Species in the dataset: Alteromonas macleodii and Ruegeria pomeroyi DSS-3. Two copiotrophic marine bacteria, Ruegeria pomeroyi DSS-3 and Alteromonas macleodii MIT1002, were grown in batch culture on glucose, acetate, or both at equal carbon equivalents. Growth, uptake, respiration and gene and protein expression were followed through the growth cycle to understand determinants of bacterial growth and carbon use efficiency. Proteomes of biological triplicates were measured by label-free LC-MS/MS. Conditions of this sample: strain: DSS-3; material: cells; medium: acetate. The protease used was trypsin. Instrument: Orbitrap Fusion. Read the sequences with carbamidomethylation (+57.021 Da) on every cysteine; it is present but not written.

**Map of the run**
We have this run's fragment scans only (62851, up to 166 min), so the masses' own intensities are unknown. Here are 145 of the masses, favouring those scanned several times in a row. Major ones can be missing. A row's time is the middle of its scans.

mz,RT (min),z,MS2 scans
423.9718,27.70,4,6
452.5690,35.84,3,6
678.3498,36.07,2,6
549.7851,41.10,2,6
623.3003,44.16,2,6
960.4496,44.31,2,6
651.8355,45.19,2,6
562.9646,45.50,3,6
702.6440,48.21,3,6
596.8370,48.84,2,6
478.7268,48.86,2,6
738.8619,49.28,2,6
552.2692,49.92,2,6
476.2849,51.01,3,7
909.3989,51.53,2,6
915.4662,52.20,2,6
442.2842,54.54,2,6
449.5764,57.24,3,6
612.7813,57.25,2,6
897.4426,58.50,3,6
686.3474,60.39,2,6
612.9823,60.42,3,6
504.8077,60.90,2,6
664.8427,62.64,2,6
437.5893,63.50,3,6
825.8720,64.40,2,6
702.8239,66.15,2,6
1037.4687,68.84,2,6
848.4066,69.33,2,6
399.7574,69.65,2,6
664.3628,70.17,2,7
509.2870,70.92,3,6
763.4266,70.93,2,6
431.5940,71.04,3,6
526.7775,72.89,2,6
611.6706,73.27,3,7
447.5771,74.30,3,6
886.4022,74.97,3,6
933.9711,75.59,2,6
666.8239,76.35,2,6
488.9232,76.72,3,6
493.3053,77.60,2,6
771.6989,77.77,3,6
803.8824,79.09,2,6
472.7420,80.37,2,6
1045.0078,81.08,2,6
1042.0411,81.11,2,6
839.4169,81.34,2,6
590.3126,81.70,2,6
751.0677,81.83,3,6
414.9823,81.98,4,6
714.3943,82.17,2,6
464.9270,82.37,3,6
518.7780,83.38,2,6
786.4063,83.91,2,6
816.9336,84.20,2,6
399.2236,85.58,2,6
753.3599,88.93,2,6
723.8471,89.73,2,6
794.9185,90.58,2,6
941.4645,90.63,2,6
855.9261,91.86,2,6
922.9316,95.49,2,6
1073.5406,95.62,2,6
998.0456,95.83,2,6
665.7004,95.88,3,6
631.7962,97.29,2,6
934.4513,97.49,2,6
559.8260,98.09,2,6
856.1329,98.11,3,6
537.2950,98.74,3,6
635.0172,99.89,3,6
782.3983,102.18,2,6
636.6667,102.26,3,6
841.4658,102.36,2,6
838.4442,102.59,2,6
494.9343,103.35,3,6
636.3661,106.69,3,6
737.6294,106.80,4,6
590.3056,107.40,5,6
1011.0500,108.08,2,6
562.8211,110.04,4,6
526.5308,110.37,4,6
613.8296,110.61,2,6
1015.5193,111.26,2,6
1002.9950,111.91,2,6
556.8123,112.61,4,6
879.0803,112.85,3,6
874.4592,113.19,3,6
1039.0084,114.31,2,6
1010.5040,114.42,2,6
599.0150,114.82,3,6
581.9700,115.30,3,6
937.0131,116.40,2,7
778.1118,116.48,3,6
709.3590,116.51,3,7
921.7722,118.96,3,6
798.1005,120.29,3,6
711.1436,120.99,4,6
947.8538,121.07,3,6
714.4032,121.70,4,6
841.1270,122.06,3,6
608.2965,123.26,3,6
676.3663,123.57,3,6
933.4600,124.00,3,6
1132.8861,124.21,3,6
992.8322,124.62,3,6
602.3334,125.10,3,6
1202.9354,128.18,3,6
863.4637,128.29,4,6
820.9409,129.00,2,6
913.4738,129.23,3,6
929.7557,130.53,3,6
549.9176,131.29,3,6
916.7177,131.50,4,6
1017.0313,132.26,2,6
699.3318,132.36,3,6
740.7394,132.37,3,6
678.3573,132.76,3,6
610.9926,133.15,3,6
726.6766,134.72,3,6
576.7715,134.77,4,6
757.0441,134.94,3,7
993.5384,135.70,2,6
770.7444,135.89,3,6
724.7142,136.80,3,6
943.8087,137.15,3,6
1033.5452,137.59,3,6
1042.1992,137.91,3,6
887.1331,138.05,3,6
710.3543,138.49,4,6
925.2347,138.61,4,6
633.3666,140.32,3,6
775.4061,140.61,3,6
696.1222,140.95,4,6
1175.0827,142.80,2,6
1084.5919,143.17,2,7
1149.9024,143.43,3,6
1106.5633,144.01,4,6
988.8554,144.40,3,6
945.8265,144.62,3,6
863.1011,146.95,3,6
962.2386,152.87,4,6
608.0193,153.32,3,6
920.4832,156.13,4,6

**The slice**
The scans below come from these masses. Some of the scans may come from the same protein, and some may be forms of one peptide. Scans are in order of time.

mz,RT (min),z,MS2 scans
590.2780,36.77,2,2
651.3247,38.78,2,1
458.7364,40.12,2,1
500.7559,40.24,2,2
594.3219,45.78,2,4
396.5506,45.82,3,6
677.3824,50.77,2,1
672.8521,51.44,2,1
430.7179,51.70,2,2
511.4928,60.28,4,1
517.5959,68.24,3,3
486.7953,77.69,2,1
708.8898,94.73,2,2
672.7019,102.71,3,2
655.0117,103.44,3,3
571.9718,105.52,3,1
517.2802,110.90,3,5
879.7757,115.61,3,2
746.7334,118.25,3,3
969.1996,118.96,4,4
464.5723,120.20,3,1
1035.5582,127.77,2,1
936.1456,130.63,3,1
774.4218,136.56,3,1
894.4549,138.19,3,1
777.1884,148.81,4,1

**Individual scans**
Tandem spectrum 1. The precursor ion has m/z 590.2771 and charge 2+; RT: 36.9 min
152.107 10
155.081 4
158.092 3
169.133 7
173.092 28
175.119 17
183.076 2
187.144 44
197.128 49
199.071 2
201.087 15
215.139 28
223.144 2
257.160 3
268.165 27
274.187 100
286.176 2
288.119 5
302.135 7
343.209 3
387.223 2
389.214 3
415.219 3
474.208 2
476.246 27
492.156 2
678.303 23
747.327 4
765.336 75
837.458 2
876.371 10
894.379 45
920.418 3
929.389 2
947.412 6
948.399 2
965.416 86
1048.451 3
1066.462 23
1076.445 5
Match: LTAESSDSDVR
ID confidence: 99%
Next best: nothing close
From: Benzoyl-CoA oxygenase, A subunit (boxA, Q5LM61)
Ions assigned: 175.119 is y1 +R | 274.187 is y2 +V | 389.214 is y3 +D | 476.246 is y4 +S | 678.303 is y6 +SD | 765.336 is y7 +S | 894.379 is y8 +E | 965.416 is y9 +A | 1066.462 is y10 +T | 215.139 is b2 +LT | 286.176 is b3 +A | 415.219 is b4 +E | 158.092 is y1-NH3 | 257.160 is y2-NH3 | 747.327 is y7-H2O | 876.371 is y8-H2O | 947.412 is y9-H2O | 474.208 is y9-H2O(2+) | 1048.451 is y10-H2O | 197.128 is b2-H2O | 268.165 is b3-H2O | 187.144 is a2 | 387.223 is a4 | 155.081 is int TA-H2O | 173.092 is int TA | 183.076 is int AE-H2O | 201.087 is int AE | 288.119 is int AES | 302.135 is int TAE

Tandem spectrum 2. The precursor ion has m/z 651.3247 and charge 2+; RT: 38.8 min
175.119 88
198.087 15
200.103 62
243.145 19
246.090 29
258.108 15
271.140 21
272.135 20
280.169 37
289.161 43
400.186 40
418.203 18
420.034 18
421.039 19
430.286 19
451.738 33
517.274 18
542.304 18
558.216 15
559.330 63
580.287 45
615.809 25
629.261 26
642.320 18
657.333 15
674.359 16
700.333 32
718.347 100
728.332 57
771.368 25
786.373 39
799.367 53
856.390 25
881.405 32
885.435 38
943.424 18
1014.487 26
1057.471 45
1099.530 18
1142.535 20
Match: AAGAEVEDERVR
ID confidence: 99%
Next best: nothing close
From: Methyltransferase (SPO2108, Q5LRL7)
Ions assigned: 175.119 is y1 +R | 430.286 is y3 +RV | 559.330 is y4 +E | 674.359 is y5 +D | 451.738 is y7(2+) +VE | 580.287 is y10(2+) +GAE | 615.809 is y11(2+) +A | 200.103 is b3 +AAG | 271.140 is b4 +A | 400.186 is b5 +E | 542.304 is y4-NH3 | 657.333 is y5-NH3 | 786.373 is y6-NH3 | 885.435 is y7-NH3 | 1014.487 is y8-NH3 | 1142.535 is y10-NH3 | 243.145 is a4 | 642.320 is p-H2O(2+) | 258.108 is int GAE

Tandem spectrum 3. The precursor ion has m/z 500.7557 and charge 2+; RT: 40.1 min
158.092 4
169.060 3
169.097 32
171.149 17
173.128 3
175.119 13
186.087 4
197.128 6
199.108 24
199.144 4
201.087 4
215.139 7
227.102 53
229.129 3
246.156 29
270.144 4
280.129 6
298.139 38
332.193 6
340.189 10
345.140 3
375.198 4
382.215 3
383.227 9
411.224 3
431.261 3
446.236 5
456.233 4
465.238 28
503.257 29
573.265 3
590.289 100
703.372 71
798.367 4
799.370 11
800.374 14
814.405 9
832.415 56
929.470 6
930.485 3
Match: APEISGAEAR
ID confidence: 99%
Next best: nothing close
From: Amidohydrolase family protein (SPO2101, Q5LRM4)
Ions assigned: 175.119 is y1 +R | 246.156 is y2 +A | 375.198 is y3 +E | 446.236 is y4 +A | 503.257 is y5 +G | 590.289 is y6 +S | 703.372 is y7 +I | 832.415 is y8 +E | 929.470 is y9 +P | 465.238 is y9(2+) | 169.097 is b2 +AP | 298.139 is b3 +E | 411.224 is b4 +I | 158.092 is y1-NH3 | 229.129 is y2-NH3 | 573.265 is y6-NH3 | 814.405 is y8-H2O | 456.233 is y9-H2O(2+) | 280.129 is b3-H2O | 270.144 is a3 | 383.227 is a4 | 199.108 is int PE-CO | 201.087 is int AE | 227.102 is int PE | 340.189 is int PEI | 345.140 is int SGAE

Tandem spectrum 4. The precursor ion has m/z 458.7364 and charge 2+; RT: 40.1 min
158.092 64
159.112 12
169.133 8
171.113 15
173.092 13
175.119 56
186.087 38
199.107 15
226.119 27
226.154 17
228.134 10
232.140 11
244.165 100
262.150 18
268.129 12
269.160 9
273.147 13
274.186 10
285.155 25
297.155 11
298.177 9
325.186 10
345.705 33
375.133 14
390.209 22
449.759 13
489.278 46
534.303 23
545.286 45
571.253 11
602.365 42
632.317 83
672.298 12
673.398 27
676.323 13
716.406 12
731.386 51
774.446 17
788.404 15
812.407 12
Match: NAVSPAMAR
ID confidence: 99%
Next best: nothing close
From: Peptidase, M50 family (SPO2714, Q5LPY2)
Ions assigned: 175.119 is y1 +R | 545.286 is y5 | 273.147 is y5(2+) | 632.317 is y6 +S | 731.386 is y7 +V | 186.087 is b2 +NA | 285.155 is b3 +V | 268.129 is b3-NH3 | 158.092 is a2

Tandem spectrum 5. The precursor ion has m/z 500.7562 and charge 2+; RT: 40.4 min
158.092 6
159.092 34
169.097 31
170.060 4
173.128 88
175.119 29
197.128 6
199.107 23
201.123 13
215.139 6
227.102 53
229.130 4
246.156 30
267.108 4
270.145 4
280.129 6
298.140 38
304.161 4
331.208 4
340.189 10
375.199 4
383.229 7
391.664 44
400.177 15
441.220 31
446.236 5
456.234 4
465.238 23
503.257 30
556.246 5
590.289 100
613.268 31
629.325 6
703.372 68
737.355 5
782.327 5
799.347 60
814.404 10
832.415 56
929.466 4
The same precursor as scan 3 and at about the same time. Shared peaks include scan 3's y3, y4, y5, y6, y7, y8, y9 and y9(2+).
Match: APEISGAEAR
ID confidence: 99%
Next best: nothing close
From: Amidohydrolase family protein (SPO2101, Q5LRM4)
Ions assigned: 175.119 is y1 +R | 246.156 is y2 +A | 375.199 is y3 +E | 446.236 is y4 +A | 503.257 is y5 +G | 590.289 is y6 +S | 703.372 is y7 +I | 832.415 is y8 +E | 929.466 is y9 +P | 465.238 is y9(2+) | 169.097 is b2 +AP | 298.140 is b3 +E | 158.092 is y1-NH3 | 229.130 is y2-NH3 | 814.404 is y8-H2O | 456.234 is y9-H2O(2+) | 280.129 is b3-H2O | 270.145 is a3 | 199.107 is int PE-CO | 227.102 is int PE | 340.189 is int PEI
Probably mixed in: TVWGDHER [z=2] - 201.123 is b2 | 304.161 is y2 | 441.220 is y3 | 556.246 is y4 | 613.268 is y5 | 799.347 is y6

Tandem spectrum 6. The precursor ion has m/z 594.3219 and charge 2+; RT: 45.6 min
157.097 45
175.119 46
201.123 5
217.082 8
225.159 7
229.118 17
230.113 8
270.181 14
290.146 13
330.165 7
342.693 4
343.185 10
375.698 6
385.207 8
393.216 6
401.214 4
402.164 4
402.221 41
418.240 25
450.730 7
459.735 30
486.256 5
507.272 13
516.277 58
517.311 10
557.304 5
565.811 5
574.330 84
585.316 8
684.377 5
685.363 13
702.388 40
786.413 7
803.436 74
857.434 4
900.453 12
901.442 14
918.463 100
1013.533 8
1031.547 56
Match: GVLDTQGVKDR
ID confidence: 99%
Next best: nothing close
From: Small ribosomal subunit protein uS12 (rpsL, Q5LMR2)
Ions assigned: 175.119 is y1 +R | 290.146 is y2 +D | 418.240 is y3 +K | 517.311 is y4 +V | 574.330 is y5 +G | 702.388 is y6 +Q | 803.436 is y7 +T | 402.221 is y7(2+) | 918.463 is y8 +D | 459.735 is y8(2+) | 1031.547 is y9 +L | 516.277 is y9(2+) | 565.811 is y10(2+) +V | 157.097 is b2 +GV | 270.181 is b3 +L | 385.207 is b4 +D | 486.256 is b5 +T | 1013.533 is b10 | 401.214 is y3-NH3 | 557.304 is y5-NH3 | 684.377 is y6-H2O | 685.363 is y6-NH3 | 342.693 is y6-H2O(2+) | 343.185 is y6-NH3(2+) | 786.413 is y7-NH3 | 393.216 is y7-H2O(2+) | 900.453 is y8-H2O | 901.442 is y8-NH3 | 450.730 is y8-H2O(2+) | 585.316 is p-H2O(2+) | 201.123 is int LD-CO | 217.082 is int DT | 229.118 is int LD | 230.113 is int TQ | 330.165 is int LDT | 402.164 is int DTQG

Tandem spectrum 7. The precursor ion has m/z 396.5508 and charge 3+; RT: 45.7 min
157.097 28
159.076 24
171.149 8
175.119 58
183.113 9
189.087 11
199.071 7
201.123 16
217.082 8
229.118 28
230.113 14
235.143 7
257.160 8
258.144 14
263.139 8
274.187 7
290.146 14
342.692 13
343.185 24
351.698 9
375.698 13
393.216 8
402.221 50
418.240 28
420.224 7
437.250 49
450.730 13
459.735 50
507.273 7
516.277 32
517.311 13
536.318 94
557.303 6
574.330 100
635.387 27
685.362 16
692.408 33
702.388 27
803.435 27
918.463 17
Same neutral mass as scan 6, at another charge and at about the same time. Shared peaks include scan 6's y4, y5, y6, y7, y7(2+), y8, y8(2+) and y9(2+).
Match: GVLDTQGVKDR
ID confidence: 99%
Next best: nothing close
From: Small ribosomal subunit protein uS12 (rpsL, Q5LMR2)
Ions assigned: 175.119 is y1 +R | 290.146 is y2 +D | 418.240 is y3 +K | 517.311 is y4 +V | 574.330 is y5 +G | 702.388 is y6 +Q | 351.698 is y6(2+) | 803.435 is y7 +T | 402.221 is y7(2+) | 918.463 is y8 +D | 459.735 is y8(2+) | 516.277 is y9(2+) +L | 157.097 is b2 +GV | 557.303 is y5-NH3 | 685.362 is y6-NH3 | 342.692 is y6-H2O(2+) | 343.185 is y6-NH3(2+) | 393.216 is y7-H2O(2+) | 450.730 is y8-H2O(2+) | 189.087 is int DT-CO | 199.071 is int DT-H2O | 201.123 is int LD-CO | 217.082 is int DT | 229.118 is int LD | 230.113 is int TQ

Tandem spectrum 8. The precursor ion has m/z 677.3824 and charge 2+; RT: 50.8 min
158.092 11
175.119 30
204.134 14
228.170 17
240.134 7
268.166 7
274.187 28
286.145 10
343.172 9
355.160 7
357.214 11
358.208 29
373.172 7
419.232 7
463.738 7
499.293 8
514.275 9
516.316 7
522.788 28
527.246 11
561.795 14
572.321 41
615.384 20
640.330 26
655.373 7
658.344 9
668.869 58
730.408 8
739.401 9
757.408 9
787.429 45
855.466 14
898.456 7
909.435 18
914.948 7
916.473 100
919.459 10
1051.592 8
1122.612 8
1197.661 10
Match: RGEQIVTAPVAGR
ID confidence: 99%
Next best: nothing close
From: Peptidase, M50 family (SPO2714, Q5LPY2)
Ions assigned: 175.119 is y1 +R | 499.293 is y5 | 1197.661 is y12 | 343.172 is b3 +RGE | 855.466 is b8 | 1051.592 is b10 +PV | 1122.612 is b11 +A | 158.092 is y1-NH3 | 419.232 is b8-H2O(2+) | 668.869 is p-NH3(2+) | 268.166 is int APV

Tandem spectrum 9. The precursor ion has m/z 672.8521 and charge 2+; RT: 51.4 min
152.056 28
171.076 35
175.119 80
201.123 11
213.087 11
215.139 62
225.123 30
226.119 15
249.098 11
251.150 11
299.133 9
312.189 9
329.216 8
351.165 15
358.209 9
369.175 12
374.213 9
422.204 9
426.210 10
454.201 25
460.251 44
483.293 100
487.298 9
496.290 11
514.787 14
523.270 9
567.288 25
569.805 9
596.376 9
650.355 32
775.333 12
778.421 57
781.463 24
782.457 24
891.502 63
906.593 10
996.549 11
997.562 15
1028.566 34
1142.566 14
Match: STQHLQYLAQR
ID confidence: 99%
Next best: nothing close
From: Peptidase, M50 family (SPO2714, Q5LPY2)
Ions assigned: 175.119 is y1 +R | 374.213 is y3 +AQ | 487.298 is y4 +L | 650.355 is y5 +Y | 778.421 is y6 +Q | 891.502 is y7 +L | 1028.566 is y8 +H | 514.787 is y8(2+) | 454.201 is b4 | 567.288 is b5 +L | 171.076 is b2-H2O | 299.133 is b3-H2O | 426.210 is a4 | 251.150 is int HL

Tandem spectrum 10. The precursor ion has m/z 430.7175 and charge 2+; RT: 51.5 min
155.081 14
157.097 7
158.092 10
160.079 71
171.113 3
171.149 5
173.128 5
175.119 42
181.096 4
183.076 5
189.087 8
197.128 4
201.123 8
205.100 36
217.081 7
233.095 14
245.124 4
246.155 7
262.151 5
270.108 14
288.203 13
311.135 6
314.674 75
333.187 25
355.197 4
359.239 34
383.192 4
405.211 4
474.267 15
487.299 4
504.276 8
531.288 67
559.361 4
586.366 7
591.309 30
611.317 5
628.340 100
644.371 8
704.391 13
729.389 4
Match: MTPGDLAR
ID confidence: 99%
Next best: nothing close
From: Amidohydrolase family protein (SPO2101, Q5LRM4)
Ions assigned: 175.119 is y1 +R | 246.155 is y2 +A | 359.239 is y3 +L | 474.267 is y4 +D | 531.288 is y5 +G | 628.340 is y6 +P | 314.674 is y6(2+) | 729.389 is y7 +T | 233.095 is b2 +MT | 158.092 is y1-NH3 | 611.317 is y6-NH3 | 205.100 is a2 | 155.081 is int PG | 270.108 is int PGD | 383.192 is int PGDL
Probably mixed in: GVISVTER [z=2] - 157.097 is b2 | 405.211 is y3 | 504.276 is y4 | 591.309 is y5 | 704.391 is y6

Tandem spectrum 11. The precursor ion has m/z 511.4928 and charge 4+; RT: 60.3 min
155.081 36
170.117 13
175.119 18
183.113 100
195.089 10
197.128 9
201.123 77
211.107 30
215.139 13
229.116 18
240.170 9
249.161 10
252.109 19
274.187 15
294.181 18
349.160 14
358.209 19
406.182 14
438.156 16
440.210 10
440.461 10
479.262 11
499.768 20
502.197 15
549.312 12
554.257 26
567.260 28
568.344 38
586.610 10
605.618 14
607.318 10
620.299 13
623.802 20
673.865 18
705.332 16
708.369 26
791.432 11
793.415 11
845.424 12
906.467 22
Match: EVGPGGHYLGCAHTQANFK
ID confidence: 99%
Next best: nothing close
From: Methyltransferase (SPO2108, Q5LRL7)
Ions assigned: 294.181 is y2 +FK | 479.262 is y4 +AN | 607.318 is y5 +Q | 708.369 is y6 +T | 845.424 is y7 +H | 567.260 is y10(2+) +GCA | 623.802 is y11(2+) +L | 705.332 is y12(2+) +Y | 554.257 is y15(3+) +GGH | 586.610 is y16(3+) +P | 605.618 is y17(3+) +G | 229.116 is b2 +EV | 440.210 is b5 +GPG | 211.107 is b2-H2O | 201.123 is a2 | 155.081 is int GP | 195.089 is int GH | 252.109 is int GGH | 349.160 is int PGGH

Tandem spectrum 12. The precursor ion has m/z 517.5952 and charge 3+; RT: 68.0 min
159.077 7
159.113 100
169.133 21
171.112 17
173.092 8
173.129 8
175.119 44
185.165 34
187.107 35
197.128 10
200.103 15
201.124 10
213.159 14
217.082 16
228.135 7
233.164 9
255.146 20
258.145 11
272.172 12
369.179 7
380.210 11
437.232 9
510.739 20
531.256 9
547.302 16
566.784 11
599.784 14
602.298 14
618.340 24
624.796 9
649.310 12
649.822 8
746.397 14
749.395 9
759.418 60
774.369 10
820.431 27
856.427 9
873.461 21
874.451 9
Match: GVPVDAEHQAMGAIR
ID confidence: 90%
Next best: nothing close
From: Methyltransferase (SPO2108, Q5LRL7)
Ions assigned: 175.119 is y1 +R | 547.302 is y5 | 618.340 is y6 +A | 746.397 is y7 +Q | 599.784 is y11(2+)

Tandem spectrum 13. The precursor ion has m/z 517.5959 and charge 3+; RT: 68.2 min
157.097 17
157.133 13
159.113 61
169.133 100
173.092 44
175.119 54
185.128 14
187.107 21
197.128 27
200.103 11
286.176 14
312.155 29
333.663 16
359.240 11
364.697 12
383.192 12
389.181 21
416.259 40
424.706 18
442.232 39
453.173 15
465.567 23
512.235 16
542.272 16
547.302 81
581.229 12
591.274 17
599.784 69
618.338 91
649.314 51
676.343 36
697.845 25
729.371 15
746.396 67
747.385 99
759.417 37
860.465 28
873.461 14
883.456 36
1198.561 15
The same precursor as scan 12 and at about the same time. The peaks in common include that scan's y1, y5, y6, y7 and y11(2+).
Match: GVPVDAEHQAMGAIR
ID confidence: 99%
Next best: nothing close
From: Methyltransferase (SPO2108, Q5LRL7)
Ions assigned: 175.119 is y1 +R | 359.240 is y3 +AI | 416.259 is y4 +G | 547.302 is y5 +M | 618.338 is y6 +A | 746.396 is y7 +Q | 883.456 is y8 +H | 442.232 is y8(2+) | 542.272 is y10(2+) +AE | 1198.561 is y11 +D | 599.784 is y11(2+) | 649.314 is y12(2+) +V | 697.845 is y13(2+) +P | 465.567 is y13(3+) | 747.385 is y14(2+) +V | 157.097 is b2 +GV | 729.371 is y7-NH3 | 591.274 is y11-NH3(2+) | 157.133 is int AI-CO | 169.133 is int VP-CO | 185.128 is int AI | 197.128 is int VP | 200.103 is int QA | 312.155 is int PVD | 383.192 is int PVDA | 453.173 is int DAEH | 512.235 is int PVDAE

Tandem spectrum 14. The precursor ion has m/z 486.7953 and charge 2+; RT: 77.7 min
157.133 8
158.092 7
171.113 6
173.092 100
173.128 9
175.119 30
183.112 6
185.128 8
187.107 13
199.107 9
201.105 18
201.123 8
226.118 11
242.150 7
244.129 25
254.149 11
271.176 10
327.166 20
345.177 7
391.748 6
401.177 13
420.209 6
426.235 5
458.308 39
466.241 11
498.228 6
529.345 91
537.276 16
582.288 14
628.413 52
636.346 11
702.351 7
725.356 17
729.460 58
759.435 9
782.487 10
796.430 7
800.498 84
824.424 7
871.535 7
Match: TAATVAGLLR
ID confidence: 99%
Next best: nothing close
From: Amidohydrolase family protein (SPO2101, Q5LRM4)
Ions assigned: 175.119 is y1 +R | 458.308 is y4 +GLL | 529.345 is y5 +A | 628.413 is y6 +V | 729.460 is y7 +T | 800.498 is y8 +A | 871.535 is y9 +A | 173.092 is b2 +TA | 244.129 is b3 +A | 345.177 is b4 +T | 158.092 is y1-NH3 | 271.176 is y2-NH3 | 782.487 is y8-H2O | 391.748 is y8-H2O(2+) | 226.118 is b3-H2O | 327.166 is b4-H2O | 426.235 is b5-H2O | 171.113 is int VA | 173.128 is int TV-CO | 183.112 is int TV-H2O | 201.123 is int TV | 242.150 is int AGL
Probably mixed in: REDPVAGVVAFSGR [z=3] - 401.177 is b3 | 466.241 is y4 | 498.228 is b4 | 537.276 is y5 | 636.346 is y6 | 725.356 is b7 | 824.424 is b8

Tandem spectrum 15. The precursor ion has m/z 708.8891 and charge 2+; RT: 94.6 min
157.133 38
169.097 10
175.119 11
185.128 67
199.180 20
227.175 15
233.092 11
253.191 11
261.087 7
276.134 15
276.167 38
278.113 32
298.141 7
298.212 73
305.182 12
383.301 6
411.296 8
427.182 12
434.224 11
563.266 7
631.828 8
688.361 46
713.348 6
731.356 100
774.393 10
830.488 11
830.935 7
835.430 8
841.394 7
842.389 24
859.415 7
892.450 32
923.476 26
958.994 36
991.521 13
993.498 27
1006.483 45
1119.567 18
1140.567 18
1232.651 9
Match: AILIFQPAEETGK
ID confidence: 99%
Next best: nothing close
From: Amidohydrolase family protein (SPO2101, Q5LRM4)
Ions assigned: 305.182 is y3 +TGK | 434.224 is y4 +E | 563.266 is y5 +E | 731.356 is y7 +PA | 859.415 is y8 +Q | 1006.483 is y9 +F | 1119.567 is y10 +I | 1232.651 is y11 +L | 185.128 is b2 +AI | 298.212 is b3 +L | 411.296 is b4 +I | 713.348 is y7-H2O | 842.389 is y8-NH3 | 157.133 is a2 | 383.301 is a4 | 169.097 is int PA | 199.180 is int IL-CO | 227.175 is int IL | 276.134 is int FQ | 298.141 is int PAE | 427.182 is int PAEE
Probably mixed in: YNFTGFPVTDTR [z=2] - 175.119 is y1 | 276.167 is y2 | 278.113 is b2 | 688.361 is y6 | 835.430 is y7 | 892.450 is y8 | 993.498 is y9 | 1140.567 is y10

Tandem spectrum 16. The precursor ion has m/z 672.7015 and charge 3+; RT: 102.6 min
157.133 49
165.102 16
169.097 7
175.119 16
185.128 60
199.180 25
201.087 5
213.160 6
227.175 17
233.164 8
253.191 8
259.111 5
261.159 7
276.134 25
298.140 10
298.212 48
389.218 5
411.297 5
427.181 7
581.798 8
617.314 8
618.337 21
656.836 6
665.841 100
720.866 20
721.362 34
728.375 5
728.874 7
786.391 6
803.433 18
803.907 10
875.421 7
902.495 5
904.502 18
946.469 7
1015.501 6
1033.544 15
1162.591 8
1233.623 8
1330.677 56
Compared with scan 15, this peptide measures about 599.32 Da heavier. The peaks in common include scan 15's b2, b3 and b4. Shifted by that mass: scan 15's y3 to 904.502 (y9 here), y4 to 1033.544 (y10 here), y5 to 1162.591 (y11 here), y7 to 1330.677 (y13 here).
Match: AILIFQPAEETGKGAMALR
ID confidence: 99%
Next best: nothing close
From: Amidohydrolase family protein (SPO2101, Q5LRM4)
Ions assigned: 175.119 is y1 +R | 618.337 is y6 | 904.502 is y9 +TGK | 1033.544 is y10 +E | 1162.591 is y11 +E | 581.798 is y11(2+) | 1233.623 is y12 +A | 617.314 is y12(2+) | 1330.677 is y13 +P | 665.841 is y13(2+) | 185.128 is b2 +AI | 298.212 is b3 +L | 411.297 is b4 +I | 656.836 is y13-H2O(2+) | 720.866 is y14-H2O(2+) | 721.362 is y14-NH3(2+) | 157.133 is a2 | 169.097 is int PA | 199.180 is int IL-CO | 201.087 is int AE | 227.175 is int IL | 233.164 is int IF-CO | 261.159 is int IF | 276.134 is int FQ | 298.140 is int PAE | 389.218 is int IFQ | 427.181 is int PAEE

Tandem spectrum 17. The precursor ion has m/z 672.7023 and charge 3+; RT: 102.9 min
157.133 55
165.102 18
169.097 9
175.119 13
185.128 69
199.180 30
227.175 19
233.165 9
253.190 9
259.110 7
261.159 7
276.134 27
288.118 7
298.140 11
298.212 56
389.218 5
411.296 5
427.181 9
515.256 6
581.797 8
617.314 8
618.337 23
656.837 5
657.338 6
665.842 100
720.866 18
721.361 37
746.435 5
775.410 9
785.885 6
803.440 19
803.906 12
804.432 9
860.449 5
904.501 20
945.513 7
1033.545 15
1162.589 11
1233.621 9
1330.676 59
Same precursor as scan 16 and at about the same time. Recurring here: that scan's y9, y10, y11, y11(2+), y12, y12(2+), y13 and y13(2+).
Match: AILIFQPAEETGKGAMALR
ID confidence: 99%
Next best: nothing close
From: Amidohydrolase family protein (SPO2101, Q5LRM4)
Ions assigned: 175.119 is y1 +R | 618.337 is y6 | 746.435 is y7 +K | 904.501 is y9 +TG | 1033.545 is y10 +E | 1162.589 is y11 +E | 581.797 is y11(2+) | 1233.621 is y12 +A | 617.314 is y12(2+) | 1330.676 is y13 +P | 665.842 is y13(2+) | 185.128 is b2 +AI | 298.212 is b3 +L | 411.296 is b4 +I | 656.837 is y13-H2O(2+) | 720.866 is y14-H2O(2+) | 721.361 is y14-NH3(2+) | 157.133 is a2 | 169.097 is int PA | 199.180 is int IL-CO | 227.175 is int IL | 233.165 is int IF-CO | 261.159 is int IF | 276.134 is int FQ | 298.140 is int PAE | 389.218 is int IFQ | 427.181 is int PAEE | 657.338 is y13-H2O(2+) iso1
Probably mixed in: TADLGIFLPENR [z=2] - 288.118 is b3 | 515.256 is y4 | 775.410 is y6 | 945.513 is y8

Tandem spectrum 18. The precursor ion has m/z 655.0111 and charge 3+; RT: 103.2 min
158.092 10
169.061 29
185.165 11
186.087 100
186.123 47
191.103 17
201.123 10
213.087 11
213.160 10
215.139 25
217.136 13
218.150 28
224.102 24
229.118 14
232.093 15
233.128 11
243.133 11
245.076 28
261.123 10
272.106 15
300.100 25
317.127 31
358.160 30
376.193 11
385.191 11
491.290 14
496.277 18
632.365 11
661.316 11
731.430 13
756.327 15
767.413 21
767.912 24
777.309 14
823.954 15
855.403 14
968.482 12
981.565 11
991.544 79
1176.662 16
Match: ANMLDELGKPYVETAIAK
ID confidence: 90%
Next best: nothing close
From: Oligopeptide ABC transporter, permease protein (SPO0559, Q5LVY5)
Ions assigned: 218.150 is y2 +AK | 632.365 is y6 | 731.430 is y7 +V | 991.544 is y9 +PY | 496.277 is y9(2+) | 1176.662 is y11 +GK | 767.413 is y14(2+) +DEL | 823.954 is y15(2+) +L | 186.087 is b2 +AN | 317.127 is b3 +M | 201.123 is y2-NH3 | 169.061 is b2-NH3 | 300.100 is b3-NH3 | 158.092 is a2 | 186.123 is int GK | 215.139 is int EL-CO | 229.118 is int LD | 233.128 is int PY-CO | 243.133 is int EL | 245.076 is int DE | 261.123 is int PY | 358.160 is int LDE | 661.316 is int PYVETA | 767.912 is y14(2+) iso1

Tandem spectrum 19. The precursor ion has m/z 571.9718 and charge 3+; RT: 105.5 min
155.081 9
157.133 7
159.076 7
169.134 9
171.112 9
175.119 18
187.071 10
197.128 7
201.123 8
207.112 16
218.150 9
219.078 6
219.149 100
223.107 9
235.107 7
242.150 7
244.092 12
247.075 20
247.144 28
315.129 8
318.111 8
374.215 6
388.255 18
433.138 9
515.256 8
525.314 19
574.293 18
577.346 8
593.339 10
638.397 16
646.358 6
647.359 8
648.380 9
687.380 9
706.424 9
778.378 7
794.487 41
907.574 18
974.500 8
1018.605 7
Match: FVMDADQLGVLHGLAK
ID confidence: 90%
Next best: nothing close
From: Methyltransferase (SPO2108, Q5LRL7)
Ions assigned: 218.150 is y2 +AK | 388.255 is y4 +GL | 525.314 is y5 +H | 638.397 is y6 +L | 794.487 is y8 +GV | 907.574 is y9 +L | 247.144 is b2 +FV | 201.123 is y2-NH3 | 1018.605 is y10-NH3 | 219.149 is a2 | 159.076 is int DA-CO | 171.112 is int LG | 187.071 is int DA | 219.078 is int MD-CO | 242.150 is int QL | 244.092 is int DQ | 247.075 is int MD | 315.129 is int ADQ | 318.111 is int MDA | 433.138 is int MDAD

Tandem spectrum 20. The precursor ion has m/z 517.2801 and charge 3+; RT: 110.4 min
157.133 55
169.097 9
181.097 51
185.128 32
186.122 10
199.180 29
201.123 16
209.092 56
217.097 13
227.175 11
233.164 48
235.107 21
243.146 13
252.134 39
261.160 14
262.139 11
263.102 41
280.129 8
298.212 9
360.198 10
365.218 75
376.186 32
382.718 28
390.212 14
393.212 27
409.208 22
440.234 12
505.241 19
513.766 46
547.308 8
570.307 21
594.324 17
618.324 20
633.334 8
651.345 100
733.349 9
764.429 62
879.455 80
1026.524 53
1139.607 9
Match: none found

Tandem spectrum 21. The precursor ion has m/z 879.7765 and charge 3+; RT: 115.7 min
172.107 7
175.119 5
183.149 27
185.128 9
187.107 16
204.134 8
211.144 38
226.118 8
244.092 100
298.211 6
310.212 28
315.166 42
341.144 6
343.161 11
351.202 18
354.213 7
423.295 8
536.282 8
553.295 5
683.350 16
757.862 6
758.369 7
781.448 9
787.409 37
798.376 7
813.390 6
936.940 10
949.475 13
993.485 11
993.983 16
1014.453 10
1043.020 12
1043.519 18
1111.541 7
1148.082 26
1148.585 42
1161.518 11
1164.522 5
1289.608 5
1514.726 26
Match: AGDVPLVLTEQPQKFSEDFGQFGK
ID confidence: 99%
Next best: nothing close
From: Amidohydrolase family protein (SPO2101, Q5LRM4)
Ions assigned: 204.134 is y2 +GK | 351.202 is y3 +F | 536.282 is y5 +GQ | 683.350 is y6 +F | 798.376 is y7 +D | 1014.453 is y9 +SE | 1161.518 is y10 +F | 1289.608 is y11 +K | 1514.726 is y13 +PQ | 757.862 is y13(2+) | 936.940 is y16(2+) +TEQ | 993.485 is y17(2+) +L | 1043.020 is y18(2+) +V | 1148.082 is y20(2+) +PL | 244.092 is b3 +AGD | 343.161 is b4 +V | 553.295 is b6 +PL | 187.107 is y2-NH3 | 813.390 is y14-NH3(2+) | 315.166 is a4 | 183.149 is int PL-CO | 211.144 is int PL | 226.118 is int QP | 310.212 is int VPL | 354.213 is int PQK | 423.295 is int PLVL | 758.369 is y13(2+) iso1 | 993.983 is y17(2+) iso1 | 1043.519 is y18(2+) iso1 | 1148.585 is y20(2+) iso1

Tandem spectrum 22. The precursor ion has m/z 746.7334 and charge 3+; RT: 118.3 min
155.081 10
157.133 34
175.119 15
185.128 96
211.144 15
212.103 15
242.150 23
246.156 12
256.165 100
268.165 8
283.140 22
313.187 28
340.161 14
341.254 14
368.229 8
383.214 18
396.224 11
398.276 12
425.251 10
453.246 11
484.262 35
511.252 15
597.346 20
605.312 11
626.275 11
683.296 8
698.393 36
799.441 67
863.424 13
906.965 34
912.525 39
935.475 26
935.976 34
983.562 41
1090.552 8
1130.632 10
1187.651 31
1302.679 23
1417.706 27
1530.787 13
Match: LAALGPGGALDDGFALTTLTHAR
ID confidence: 99%
Next best: nothing close
From: Amidohydrolase family protein (SPO2101, Q5LRM4)
Ions assigned: 175.119 is y1 +R | 246.156 is y2 +A | 383.214 is y3 +H | 484.262 is y4 +T | 597.346 is y5 +L | 698.393 is y6 +T | 799.441 is y7 +T | 912.525 is y8 +L | 983.562 is y9 +A | 1130.632 is y10 +F | 1187.651 is y11 +G | 1302.679 is y12 +D | 1417.706 is y13 +D | 1530.787 is y14 +L | 906.965 is y18(2+) | 935.475 is y19(2+) +G | 185.128 is b2 +LA | 256.165 is b3 +A | 1090.552 is b13-H2O | 157.133 is a2 | 155.081 is int GP | 212.103 is int GPG | 242.150 is int ALG | 268.165 is int LGP | 283.140 is int PGGA | 313.187 is int AALG | 396.224 is int PGGAL | 453.246 is int TLTH | 511.252 is int PGGALD | 935.976 is y19(2+) iso1

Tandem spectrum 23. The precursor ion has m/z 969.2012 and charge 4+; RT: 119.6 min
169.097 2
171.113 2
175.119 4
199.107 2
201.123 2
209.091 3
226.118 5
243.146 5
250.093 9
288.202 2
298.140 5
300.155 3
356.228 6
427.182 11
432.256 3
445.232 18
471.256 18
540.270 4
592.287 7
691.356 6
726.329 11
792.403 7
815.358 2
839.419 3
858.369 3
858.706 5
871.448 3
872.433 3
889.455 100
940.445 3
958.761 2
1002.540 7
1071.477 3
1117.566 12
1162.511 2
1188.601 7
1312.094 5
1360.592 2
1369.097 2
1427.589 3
Match: no confident match

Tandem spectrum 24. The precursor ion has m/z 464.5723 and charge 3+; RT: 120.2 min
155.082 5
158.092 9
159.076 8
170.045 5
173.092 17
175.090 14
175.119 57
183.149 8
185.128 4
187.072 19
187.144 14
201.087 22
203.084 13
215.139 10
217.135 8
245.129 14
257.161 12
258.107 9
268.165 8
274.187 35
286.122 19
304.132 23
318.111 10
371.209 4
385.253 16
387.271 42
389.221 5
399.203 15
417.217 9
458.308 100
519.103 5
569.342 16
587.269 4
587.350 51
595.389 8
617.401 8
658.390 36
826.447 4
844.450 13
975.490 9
Match: MATLMGEAEALVR
ID confidence: 99%
Next best: nothing close
From: Amidohydrolase family protein (SPO2101, Q5LRM4)
Ions assigned: 175.119 is y1 +R | 274.187 is y2 +V | 387.271 is y3 +L | 458.308 is y4 +A | 587.350 is y5 +E | 658.390 is y6 +A | 844.450 is y8 +GE | 975.490 is y9 +M | 203.084 is b2 +MA | 304.132 is b3 +T | 417.217 is b4 +L | 158.092 is y1-NH3 | 257.161 is y2-NH3 | 569.342 is y5-H2O | 826.447 is y8-H2O | 286.122 is b3-H2O | 399.203 is b4-H2O | 587.269 is b6-H2O | 175.090 is a2 | 389.221 is a4 | 155.082 is int AT-H2O | 159.076 is int GE-CO | 173.092 is int AT | 185.128 is int AL | 187.072 is int GE | 187.144 is int TL-CO | 201.087 is int EA | 215.139 is int TL | 217.135 is int LM-CO | 245.129 is int LM | 258.107 is int GEA | 318.111 is int MGE

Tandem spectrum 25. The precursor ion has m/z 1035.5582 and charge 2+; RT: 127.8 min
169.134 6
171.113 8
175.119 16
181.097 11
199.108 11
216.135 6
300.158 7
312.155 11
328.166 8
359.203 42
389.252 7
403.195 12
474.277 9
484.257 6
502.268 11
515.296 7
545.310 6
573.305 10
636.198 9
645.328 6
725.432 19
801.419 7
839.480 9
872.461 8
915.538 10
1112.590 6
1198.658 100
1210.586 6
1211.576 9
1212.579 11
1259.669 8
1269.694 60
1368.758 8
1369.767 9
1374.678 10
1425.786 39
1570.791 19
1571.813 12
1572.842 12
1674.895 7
Match: LGEPTFGVAPGEGALWVTLR
ID confidence: 99%
Next best: nothing close
From: Amidohydrolase family protein (SPO2101, Q5LRM4)
Ions assigned: 175.119 is y1 +R | 389.252 is y3 +TL | 915.538 is y8 | 1198.658 is y11 +PGE | 1269.694 is y12 +A | 1368.758 is y13 +V | 1425.786 is y14 +G | 1572.842 is y15 +F | 171.113 is b2 +LG | 300.158 is b3 +E | 645.328 is b6 +PTF | 801.419 is b8 +GV | 872.461 is b9 +A | 1212.579 is b13 | 181.097 is int PT-H2O | 199.108 is int PT | 403.195 is int PTFG | 502.268 is int PTFGV | 573.305 is int PTFGVA | 1369.767 is y13 iso1

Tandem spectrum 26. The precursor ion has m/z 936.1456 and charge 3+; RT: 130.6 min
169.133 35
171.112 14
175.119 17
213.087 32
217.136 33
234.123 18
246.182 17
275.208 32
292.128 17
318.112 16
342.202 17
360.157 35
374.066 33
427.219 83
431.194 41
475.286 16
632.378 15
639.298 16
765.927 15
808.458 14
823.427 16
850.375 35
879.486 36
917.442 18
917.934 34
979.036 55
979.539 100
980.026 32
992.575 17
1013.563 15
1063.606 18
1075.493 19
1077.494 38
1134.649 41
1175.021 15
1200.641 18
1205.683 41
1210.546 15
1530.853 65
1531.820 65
Match: LMDAYQQPTLDPDIAAALAAYVAEKK
ID confidence: 99%
Next best: nothing close
From: Methyltransferase (SPO2108, Q5LRL7)
Ions assigned: 275.208 is y2 +KK | 475.286 is y4 +AE | 808.458 is y7 +AYV | 879.486 is y8 +A | 992.575 is y9 +L | 1063.606 is y10 +A | 1134.649 is y11 +A | 1205.683 is y12 +A | 1530.853 is y15 +PDI | 765.927 is y15(2+) | 979.036 is y19(2+) | 360.157 is b3 +LMD | 431.194 is b4 +A | 850.375 is b7 +YQQ | 217.136 is a2 | 171.112 is int VA | 213.087 is int DP | 292.128 is int YQ | 318.112 is int MDA | 427.219 is int PTLD | 639.298 is int PTLDPD | 979.539 is y19(2+) iso1

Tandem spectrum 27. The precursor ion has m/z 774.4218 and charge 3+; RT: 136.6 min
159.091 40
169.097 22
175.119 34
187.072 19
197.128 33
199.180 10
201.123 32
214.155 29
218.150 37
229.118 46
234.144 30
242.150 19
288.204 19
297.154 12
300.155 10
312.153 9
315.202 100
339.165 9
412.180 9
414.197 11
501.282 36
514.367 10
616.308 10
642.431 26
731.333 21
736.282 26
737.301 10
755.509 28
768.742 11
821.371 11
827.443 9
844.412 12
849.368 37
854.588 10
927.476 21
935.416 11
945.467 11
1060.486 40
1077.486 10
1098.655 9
Match: AAAEALGDDLPAQDEVIQLLIR
ID confidence: 90%
Next best: nothing close
From: Peptidase, M50 family (SPO2714, Q5LPY2)
Ions assigned: 175.119 is y1 +R | 288.204 is y2 +I | 514.367 is y4 +LL | 642.431 is y5 +Q | 755.509 is y6 +I | 854.588 is y7 +V | 1098.655 is y9 +DE | 414.197 is b5 | 768.742 is p-NH3(3+)
Probably mixed in: ISDM[Oxidation]SGELLDALDTLDDWPAK [z=3] - 201.123 is b2 | 218.150 is y2 | 315.202 is y3 | 501.282 is y4 | 616.308 is y5 | 731.333 is y6 | 736.282 is b7 | 849.368 is b8 | 945.467 is y8

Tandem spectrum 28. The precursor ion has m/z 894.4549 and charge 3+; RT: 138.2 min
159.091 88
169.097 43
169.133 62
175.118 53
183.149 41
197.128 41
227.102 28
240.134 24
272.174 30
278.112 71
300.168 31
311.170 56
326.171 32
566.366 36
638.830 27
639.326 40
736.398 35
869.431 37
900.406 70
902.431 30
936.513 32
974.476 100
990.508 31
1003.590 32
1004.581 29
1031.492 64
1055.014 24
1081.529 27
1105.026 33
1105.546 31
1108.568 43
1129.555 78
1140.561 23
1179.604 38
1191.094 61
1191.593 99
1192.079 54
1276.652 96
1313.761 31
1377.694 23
Match: none found

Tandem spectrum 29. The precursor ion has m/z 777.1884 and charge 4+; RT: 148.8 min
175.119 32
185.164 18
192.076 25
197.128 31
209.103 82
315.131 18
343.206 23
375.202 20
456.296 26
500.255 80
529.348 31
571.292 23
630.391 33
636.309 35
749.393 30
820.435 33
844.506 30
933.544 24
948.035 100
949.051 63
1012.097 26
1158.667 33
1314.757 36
Match: no peptide assigned
Several fragments fit a peptide of similar m/z: AHDAQLIAYVKPVLEAAGVADKFQILAPR [z=4] - 175.119 is y1 | 209.103 is b2 | 343.206 is y3 | 456.296 is y4 | 636.309 is b6 | 749.393 is b7 | 820.435 is b8 | 844.506 is y7 | 1158.667 is y10 | 1314.757 is y12

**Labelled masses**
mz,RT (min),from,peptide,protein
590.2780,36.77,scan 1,LTAESSDSDVR,boxA
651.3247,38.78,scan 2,AAGAEVEDERVR,Methyltransferase (Q5LRL7)
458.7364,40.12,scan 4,NAVSPAMAR,"Peptidase, M50 family (Q5LPY2)"
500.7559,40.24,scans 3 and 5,APEISGAEAR,Amidohydrolase family protein (Q5LRM4)
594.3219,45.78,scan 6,GVLDTQGVKDR,rpsL
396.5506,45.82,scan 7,GVLDTQGVKDR,rpsL
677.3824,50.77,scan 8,RGEQIVTAPVAGR,"Peptidase, M50 family (Q5LPY2)"
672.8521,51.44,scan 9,STQHLQYLAQR,"Peptidase, M50 family (Q5LPY2)"
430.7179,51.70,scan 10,MTPGDLAR,Amidohydrolase family protein (Q5LRM4)
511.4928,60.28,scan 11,EVGPGGHYLGCAHTQANFK,Methyltransferase (Q5LRL7)
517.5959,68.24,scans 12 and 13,GVPVDAEHQAMGAIR,Methyltransferase (Q5LRL7)
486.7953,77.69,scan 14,TAATVAGLLR,Amidohydrolase family protein (Q5LRM4)
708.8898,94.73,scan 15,AILIFQPAEETGK,Amidohydrolase family protein (Q5LRM4)
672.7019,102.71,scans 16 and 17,AILIFQPAEETGKGAMALR,Amidohydrolase family protein (Q5LRM4)
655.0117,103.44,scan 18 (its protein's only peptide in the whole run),ANMLDELGKPYVETAIAK,"Oligopeptide ABC transporter, permease protein (Q5LVY5) (rests on one peptide)"
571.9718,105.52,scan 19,FVMDADQLGVLHGLAK,Methyltransferase (Q5LRL7)
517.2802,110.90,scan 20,unlabelled,-
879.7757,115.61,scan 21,AGDVPLVLTEQPQKFSEDFGQFGK,Amidohydrolase family protein (Q5LRM4)
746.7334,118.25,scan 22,LAALGPGGALDDGFALTTLTHAR,Amidohydrolase family protein (Q5LRM4)
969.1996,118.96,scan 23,unlabelled,-
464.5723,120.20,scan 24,MATLMGEAEALVR,Amidohydrolase family protein (Q5LRM4)
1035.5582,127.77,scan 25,LGEPTFGVAPGEGALWVTLR,Amidohydrolase family protein (Q5LRM4)
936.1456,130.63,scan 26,LMDAYQQPTLDPDIAAALAAYVAEKK,Methyltransferase (Q5LRL7)
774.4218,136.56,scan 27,AAAEALGDDLPAQDEVIQLLIR,"Peptidase, M50 family (Q5LPY2)"
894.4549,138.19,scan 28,unlabelled,-
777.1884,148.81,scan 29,unlabelled,-

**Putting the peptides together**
- Scans 2, 11, 12, 13, 19 and 26: 5 peptides of Methyltransferase (SPO2108, Q5LRL7). These scans cover residues 78-89, 396-445 and 481-506 of its 514 residues.
- Scans 3, 5, 10, 14, 15, 16, 17, 21, 22, 24 and 25: 9 peptides of Amidohydrolase family protein (SPO2101, Q5LRM4). These scans cover residues 1-8, 19-38, 123-141, 213-255, 262-274 and 311-334 of its 390 residues.
- Scans 4, 8, 9 and 27: 4 peptides of Peptidase, M50 family (SPO2714, Q5LPY2). These scans cover residues 73-94, 330-340, 347-355 and 548-560 of its 715 residues.